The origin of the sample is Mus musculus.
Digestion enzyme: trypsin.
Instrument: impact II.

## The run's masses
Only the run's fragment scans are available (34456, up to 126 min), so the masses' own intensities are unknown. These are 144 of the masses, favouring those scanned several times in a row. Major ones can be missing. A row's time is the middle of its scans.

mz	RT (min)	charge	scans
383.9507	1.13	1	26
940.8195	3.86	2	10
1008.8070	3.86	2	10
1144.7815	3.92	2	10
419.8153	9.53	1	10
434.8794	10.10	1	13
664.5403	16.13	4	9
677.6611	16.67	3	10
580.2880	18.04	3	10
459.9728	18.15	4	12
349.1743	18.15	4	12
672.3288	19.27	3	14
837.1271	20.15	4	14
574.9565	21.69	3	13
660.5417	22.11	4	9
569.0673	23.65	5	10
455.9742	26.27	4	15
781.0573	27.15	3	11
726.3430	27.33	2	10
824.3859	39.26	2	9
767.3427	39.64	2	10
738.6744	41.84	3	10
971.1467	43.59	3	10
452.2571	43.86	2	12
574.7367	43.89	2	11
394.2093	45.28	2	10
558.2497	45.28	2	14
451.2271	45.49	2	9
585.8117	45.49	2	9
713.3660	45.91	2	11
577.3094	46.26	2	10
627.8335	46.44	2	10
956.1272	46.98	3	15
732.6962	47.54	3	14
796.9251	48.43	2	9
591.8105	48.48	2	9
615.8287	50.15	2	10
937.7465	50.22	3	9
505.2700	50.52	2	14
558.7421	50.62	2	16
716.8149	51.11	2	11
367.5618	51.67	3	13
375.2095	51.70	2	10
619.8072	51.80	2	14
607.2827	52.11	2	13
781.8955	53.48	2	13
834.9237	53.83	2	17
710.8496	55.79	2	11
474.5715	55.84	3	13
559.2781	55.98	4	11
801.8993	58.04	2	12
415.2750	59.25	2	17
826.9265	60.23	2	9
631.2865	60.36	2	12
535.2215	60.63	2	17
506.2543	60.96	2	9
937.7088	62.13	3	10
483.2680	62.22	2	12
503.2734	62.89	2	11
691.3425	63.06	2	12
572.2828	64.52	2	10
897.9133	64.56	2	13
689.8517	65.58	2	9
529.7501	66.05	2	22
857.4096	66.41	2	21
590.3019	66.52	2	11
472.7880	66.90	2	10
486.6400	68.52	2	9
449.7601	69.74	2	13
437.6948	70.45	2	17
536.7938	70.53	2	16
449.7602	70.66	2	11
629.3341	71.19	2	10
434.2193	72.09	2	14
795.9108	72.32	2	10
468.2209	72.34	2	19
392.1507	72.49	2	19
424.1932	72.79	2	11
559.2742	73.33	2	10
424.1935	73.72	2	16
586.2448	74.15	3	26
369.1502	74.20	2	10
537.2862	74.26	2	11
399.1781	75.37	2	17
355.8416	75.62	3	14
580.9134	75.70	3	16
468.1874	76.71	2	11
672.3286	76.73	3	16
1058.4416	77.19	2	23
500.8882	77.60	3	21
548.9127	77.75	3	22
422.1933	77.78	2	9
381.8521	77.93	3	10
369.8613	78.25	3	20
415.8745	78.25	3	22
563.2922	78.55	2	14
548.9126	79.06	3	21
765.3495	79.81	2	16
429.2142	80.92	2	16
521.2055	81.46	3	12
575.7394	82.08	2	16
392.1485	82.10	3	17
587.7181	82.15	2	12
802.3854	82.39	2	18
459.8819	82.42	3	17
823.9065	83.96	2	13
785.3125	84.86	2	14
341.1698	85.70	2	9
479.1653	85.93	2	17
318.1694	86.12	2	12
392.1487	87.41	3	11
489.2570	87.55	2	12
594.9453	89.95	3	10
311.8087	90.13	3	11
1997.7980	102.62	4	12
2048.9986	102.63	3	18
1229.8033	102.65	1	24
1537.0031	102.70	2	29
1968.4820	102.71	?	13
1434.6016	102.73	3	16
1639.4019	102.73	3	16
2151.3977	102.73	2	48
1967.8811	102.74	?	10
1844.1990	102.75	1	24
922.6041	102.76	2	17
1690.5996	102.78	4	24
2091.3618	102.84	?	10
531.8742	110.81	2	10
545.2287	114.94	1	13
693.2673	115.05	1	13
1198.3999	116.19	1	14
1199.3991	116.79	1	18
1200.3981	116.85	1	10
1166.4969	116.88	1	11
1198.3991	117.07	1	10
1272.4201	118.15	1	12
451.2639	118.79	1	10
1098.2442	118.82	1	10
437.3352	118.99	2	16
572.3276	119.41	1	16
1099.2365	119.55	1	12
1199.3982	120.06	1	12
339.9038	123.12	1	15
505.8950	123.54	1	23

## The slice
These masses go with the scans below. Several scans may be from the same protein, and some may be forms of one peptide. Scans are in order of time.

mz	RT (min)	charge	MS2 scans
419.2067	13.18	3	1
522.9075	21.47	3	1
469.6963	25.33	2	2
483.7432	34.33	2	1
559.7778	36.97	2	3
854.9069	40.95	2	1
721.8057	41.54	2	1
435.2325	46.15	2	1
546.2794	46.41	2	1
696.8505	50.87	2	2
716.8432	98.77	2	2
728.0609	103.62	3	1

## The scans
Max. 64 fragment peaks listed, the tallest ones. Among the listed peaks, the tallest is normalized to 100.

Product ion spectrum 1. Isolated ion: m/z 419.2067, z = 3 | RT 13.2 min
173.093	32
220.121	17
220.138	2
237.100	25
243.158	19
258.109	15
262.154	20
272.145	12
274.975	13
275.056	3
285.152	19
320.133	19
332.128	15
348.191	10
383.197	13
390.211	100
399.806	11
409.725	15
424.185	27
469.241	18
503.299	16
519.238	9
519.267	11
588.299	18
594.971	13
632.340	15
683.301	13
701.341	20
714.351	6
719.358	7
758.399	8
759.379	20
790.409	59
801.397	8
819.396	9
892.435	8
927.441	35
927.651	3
Identified fragments:
* 262.154 = y2
* 390.211 = y3
* 503.299 = y4
* 632.340 = y5
* 790.409 = y7
* 519.267 = y9-H2O++
* 519.238 = b5-H2O
* 173.093 = a2
Peptide: AEQHASELQSR (confidence 99%)

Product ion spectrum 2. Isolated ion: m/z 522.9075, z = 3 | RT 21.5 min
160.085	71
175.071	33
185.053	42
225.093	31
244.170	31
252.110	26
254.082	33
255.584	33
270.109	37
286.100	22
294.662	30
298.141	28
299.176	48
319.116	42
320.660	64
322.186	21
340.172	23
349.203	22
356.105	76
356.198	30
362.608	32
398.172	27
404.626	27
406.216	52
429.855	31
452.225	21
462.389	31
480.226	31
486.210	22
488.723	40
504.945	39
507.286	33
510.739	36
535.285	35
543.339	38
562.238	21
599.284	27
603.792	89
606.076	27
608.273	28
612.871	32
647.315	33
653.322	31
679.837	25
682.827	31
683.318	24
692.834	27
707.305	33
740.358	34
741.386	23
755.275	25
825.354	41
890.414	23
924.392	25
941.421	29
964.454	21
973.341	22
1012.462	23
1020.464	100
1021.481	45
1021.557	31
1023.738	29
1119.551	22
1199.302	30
Identified fragments:
* 349.203 = y3
* 1020.464 = y9
* 510.739 = y9++
* 1119.551 = y10
* 603.792 = y11++
* 682.827 = y13++
* 185.053 = b2-H2O
* 924.392 = b10-H2O
* 175.071 = a2
Peptide: DSSASVGSHNFETTK (confidence 70%)

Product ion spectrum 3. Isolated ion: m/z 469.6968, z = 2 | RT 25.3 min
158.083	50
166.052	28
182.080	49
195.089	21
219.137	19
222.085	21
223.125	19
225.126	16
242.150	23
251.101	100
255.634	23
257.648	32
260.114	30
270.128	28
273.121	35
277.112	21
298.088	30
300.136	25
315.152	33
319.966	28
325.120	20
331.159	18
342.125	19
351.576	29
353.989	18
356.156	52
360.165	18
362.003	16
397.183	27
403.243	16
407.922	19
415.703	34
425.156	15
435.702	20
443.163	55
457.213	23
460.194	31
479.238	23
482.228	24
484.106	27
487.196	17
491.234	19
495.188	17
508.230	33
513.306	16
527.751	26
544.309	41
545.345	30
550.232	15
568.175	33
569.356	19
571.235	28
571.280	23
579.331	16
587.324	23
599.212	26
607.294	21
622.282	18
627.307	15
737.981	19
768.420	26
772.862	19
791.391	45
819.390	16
Identified fragments: none made
Peptide: no reliable match

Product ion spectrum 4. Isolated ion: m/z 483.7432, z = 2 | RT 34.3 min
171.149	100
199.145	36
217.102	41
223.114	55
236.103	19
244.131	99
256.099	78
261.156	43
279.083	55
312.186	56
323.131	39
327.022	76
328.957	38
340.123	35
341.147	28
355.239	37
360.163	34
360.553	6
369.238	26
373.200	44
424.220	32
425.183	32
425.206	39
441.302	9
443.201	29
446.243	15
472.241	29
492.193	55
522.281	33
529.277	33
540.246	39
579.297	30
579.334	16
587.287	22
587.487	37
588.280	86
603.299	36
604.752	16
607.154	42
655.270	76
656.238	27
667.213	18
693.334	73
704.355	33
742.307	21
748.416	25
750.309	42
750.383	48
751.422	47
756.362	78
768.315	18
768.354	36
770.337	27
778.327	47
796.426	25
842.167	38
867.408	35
Identified fragments:
* 425.206 = y3
* 655.270 = y5
* 768.354 = y6
* 867.408 = y7
* 199.145 = b2
* 171.149 = a2
Peptide: VVLDDKDY (confidence 65%)

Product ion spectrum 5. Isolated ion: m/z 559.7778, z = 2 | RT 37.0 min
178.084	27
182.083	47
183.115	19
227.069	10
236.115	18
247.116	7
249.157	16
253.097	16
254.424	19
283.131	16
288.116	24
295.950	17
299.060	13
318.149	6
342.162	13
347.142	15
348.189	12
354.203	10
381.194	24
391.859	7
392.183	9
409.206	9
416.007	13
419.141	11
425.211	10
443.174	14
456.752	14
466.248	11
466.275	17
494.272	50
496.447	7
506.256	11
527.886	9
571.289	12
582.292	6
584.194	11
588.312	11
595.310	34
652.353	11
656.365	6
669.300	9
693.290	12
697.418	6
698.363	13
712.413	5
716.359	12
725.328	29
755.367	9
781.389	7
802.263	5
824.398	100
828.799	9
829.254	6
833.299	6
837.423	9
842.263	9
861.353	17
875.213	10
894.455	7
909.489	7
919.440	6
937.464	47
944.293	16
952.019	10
Identified fragments:
* 182.083 = y1
* 381.194 = b4
* 494.272 = b5
* 595.310 = b6
* 652.353 = b7
* 824.398 = b9
* 937.464 = b10
* 392.183 = y3-H2O
* 909.489 = a10
Peptide: VGSHITGGDIY (confidence 98%)

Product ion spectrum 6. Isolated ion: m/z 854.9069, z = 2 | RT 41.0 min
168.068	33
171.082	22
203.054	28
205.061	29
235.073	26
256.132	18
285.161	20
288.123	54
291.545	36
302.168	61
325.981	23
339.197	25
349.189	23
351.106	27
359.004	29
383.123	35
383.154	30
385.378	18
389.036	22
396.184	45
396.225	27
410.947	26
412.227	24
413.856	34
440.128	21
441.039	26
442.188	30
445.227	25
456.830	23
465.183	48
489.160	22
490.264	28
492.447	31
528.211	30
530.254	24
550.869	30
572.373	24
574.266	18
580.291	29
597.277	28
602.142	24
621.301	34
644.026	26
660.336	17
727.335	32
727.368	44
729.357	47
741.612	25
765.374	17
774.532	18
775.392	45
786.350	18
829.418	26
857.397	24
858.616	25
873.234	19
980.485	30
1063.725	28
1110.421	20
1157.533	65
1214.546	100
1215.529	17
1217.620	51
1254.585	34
Identified fragments: none made
Peptide: not identified

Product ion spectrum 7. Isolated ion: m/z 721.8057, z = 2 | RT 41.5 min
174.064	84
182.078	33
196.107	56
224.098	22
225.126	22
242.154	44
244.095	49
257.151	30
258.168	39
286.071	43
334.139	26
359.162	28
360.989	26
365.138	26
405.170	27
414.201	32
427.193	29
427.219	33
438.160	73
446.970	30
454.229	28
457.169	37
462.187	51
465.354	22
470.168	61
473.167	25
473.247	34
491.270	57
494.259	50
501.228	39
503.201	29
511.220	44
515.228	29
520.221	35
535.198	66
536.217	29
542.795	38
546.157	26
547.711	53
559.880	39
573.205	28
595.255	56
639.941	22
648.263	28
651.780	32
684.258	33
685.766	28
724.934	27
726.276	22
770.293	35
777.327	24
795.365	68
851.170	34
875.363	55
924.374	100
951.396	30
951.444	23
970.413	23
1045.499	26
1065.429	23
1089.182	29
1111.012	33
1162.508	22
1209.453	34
Identified fragments:
* 595.255 = y4
* 924.374 = y7
* 334.139 = b3
* 405.170 = b4
* 648.263 = b6
* 777.327 = y6-H2O
Peptide: FADANEAESWM(ox)R (confidence 50%)

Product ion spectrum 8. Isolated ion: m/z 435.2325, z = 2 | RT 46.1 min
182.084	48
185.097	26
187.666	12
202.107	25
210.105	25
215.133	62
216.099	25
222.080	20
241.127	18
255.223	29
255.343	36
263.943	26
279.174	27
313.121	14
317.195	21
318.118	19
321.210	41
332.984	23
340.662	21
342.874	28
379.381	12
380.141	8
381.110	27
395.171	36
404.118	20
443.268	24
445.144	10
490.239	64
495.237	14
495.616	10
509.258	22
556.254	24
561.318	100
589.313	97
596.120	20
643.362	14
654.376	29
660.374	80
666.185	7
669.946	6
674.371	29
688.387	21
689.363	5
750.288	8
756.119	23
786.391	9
Identified fragments:
* 182.084 = y1
* 509.258 = y4
* 490.239 = b4
* 589.313 = b5
* 688.387 = b6
* 561.318 = a5
Peptide: RGFEVVY (confidence 90%)

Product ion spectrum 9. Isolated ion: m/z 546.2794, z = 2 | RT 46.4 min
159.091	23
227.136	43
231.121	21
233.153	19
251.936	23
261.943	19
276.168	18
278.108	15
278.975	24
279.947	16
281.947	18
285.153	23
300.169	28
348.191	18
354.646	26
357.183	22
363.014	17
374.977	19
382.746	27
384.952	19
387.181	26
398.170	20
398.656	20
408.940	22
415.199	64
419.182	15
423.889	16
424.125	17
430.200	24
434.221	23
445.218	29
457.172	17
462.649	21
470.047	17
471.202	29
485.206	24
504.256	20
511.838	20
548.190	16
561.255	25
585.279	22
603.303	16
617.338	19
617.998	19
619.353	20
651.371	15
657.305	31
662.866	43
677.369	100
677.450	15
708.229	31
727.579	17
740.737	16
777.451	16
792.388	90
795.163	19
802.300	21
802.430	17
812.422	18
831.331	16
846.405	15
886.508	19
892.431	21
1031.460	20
Identified fragments:
* 276.168 = y2
* 792.388 = y8
* 300.169 = b2
* 415.199 = b3
* 159.091 = immonium W
Peptide: LWDLGSGSTR (confidence 25%)

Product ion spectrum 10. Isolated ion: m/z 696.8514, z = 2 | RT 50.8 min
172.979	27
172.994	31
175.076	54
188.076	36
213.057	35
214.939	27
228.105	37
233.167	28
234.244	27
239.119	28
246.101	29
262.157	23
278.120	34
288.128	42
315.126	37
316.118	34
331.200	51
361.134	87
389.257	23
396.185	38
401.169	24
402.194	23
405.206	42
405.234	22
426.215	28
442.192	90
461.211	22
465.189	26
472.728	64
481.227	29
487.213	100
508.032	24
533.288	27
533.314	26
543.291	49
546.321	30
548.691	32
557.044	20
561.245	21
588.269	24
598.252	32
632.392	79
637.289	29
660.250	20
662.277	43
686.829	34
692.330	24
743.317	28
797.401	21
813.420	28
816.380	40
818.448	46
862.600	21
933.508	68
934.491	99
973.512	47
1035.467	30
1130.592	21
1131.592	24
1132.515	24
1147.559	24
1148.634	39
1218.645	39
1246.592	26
Identified fragments:
* 389.257 = y3
* 533.314 = y5
* 933.508 = y9
* 1218.645 = y12
* 175.076 = b2
* 361.134 = b4
* 662.277 = b7
* 1130.592 = y11-NH3
* 228.105 = b3-H2O
* 442.192 = b5-H2O
* 743.317 = b8-H2O
* 1131.592 = y11-NH3 13C
Peptide: SSADVDSVVSGTLR (confidence 60%)

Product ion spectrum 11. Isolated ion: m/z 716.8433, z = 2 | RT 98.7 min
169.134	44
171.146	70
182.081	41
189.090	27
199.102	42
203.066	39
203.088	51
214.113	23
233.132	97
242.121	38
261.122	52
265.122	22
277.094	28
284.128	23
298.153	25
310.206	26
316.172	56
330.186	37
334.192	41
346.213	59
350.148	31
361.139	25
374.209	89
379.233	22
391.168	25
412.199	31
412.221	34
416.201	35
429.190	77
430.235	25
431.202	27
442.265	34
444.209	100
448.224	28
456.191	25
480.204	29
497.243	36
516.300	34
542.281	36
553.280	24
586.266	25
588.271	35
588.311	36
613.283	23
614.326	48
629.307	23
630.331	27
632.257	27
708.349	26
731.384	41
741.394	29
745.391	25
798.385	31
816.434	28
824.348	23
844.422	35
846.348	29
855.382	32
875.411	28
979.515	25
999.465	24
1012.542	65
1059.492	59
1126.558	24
Identified fragments:
* 429.190 = y3
* 542.281 = y4
* 1059.492 = y9
* 261.122 = b2
* 374.209 = b3
* 233.132 = a2
* 346.213 = a3
Peptide: M(ox)LISSEDVLHSW (confidence 35%)

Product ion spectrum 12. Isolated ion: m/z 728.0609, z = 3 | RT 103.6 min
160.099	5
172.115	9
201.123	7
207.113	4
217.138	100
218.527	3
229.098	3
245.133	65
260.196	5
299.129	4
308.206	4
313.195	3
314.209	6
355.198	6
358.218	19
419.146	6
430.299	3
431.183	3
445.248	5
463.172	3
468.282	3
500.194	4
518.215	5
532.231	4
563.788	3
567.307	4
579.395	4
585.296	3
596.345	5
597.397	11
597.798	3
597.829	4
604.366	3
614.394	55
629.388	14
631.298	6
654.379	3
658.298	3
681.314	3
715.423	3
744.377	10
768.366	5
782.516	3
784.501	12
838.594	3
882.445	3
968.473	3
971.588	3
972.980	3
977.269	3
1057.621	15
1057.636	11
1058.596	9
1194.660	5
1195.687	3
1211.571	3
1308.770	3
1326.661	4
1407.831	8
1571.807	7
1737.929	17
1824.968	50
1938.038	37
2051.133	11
Identified fragments:
* 260.196 = y2
* 430.299 = y4
* 614.394 = y6
* 784.501 = y8
* 1057.621 = y10
* 1194.660 = y11
* 597.829 = y11++
* 654.379 = y12++
* 1737.929 = y16
* 1824.968 = y17
* 1938.038 = y18
* 2051.133 = y19
* 245.133 = b2
* 358.218 = b3
* 445.248 = b4
* 597.798 = b11-H2O++
* 217.138 = a2
* 201.123 = int IS
* 314.209 = int LIS
* 355.198 = int AVPS
* 419.146 = int SSED
* 431.183 = int SEDV
* 468.282 = int PSLGL
Peptide: MLISSEDVLHSWAVPSLGLK (confidence 99%)

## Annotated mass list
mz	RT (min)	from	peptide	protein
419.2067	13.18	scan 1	AEQHASELQSR	Lama1
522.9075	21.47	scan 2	DSSASVGSHNFETTK (uncertain)	Col6a1, if the peptide is right
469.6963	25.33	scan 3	unlabelled	-
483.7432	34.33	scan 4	VVLDDKDY (uncertain)	Hspe1, if the peptide is right
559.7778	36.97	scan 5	VGSHITGGDIY	Atp6v1a
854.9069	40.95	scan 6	unlabelled	-
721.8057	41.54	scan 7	FADANEAESWM(ox)R (uncertain)	Sptan1, if the peptide is right
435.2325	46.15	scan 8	RGFEVVY	Hsp90ab1
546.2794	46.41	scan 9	LWDLGSGSTR (only a guess)	Lama1, if the peptide is right
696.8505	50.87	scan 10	SSADVDSVVSGTLR (uncertain)	Aldh4a1, if the peptide is right
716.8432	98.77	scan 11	M(ox)LISSEDVLHSW (only a guess)	Mtco2, if the peptide is right
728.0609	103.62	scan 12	MLISSEDVLHSWAVPSLGLK	Mtco2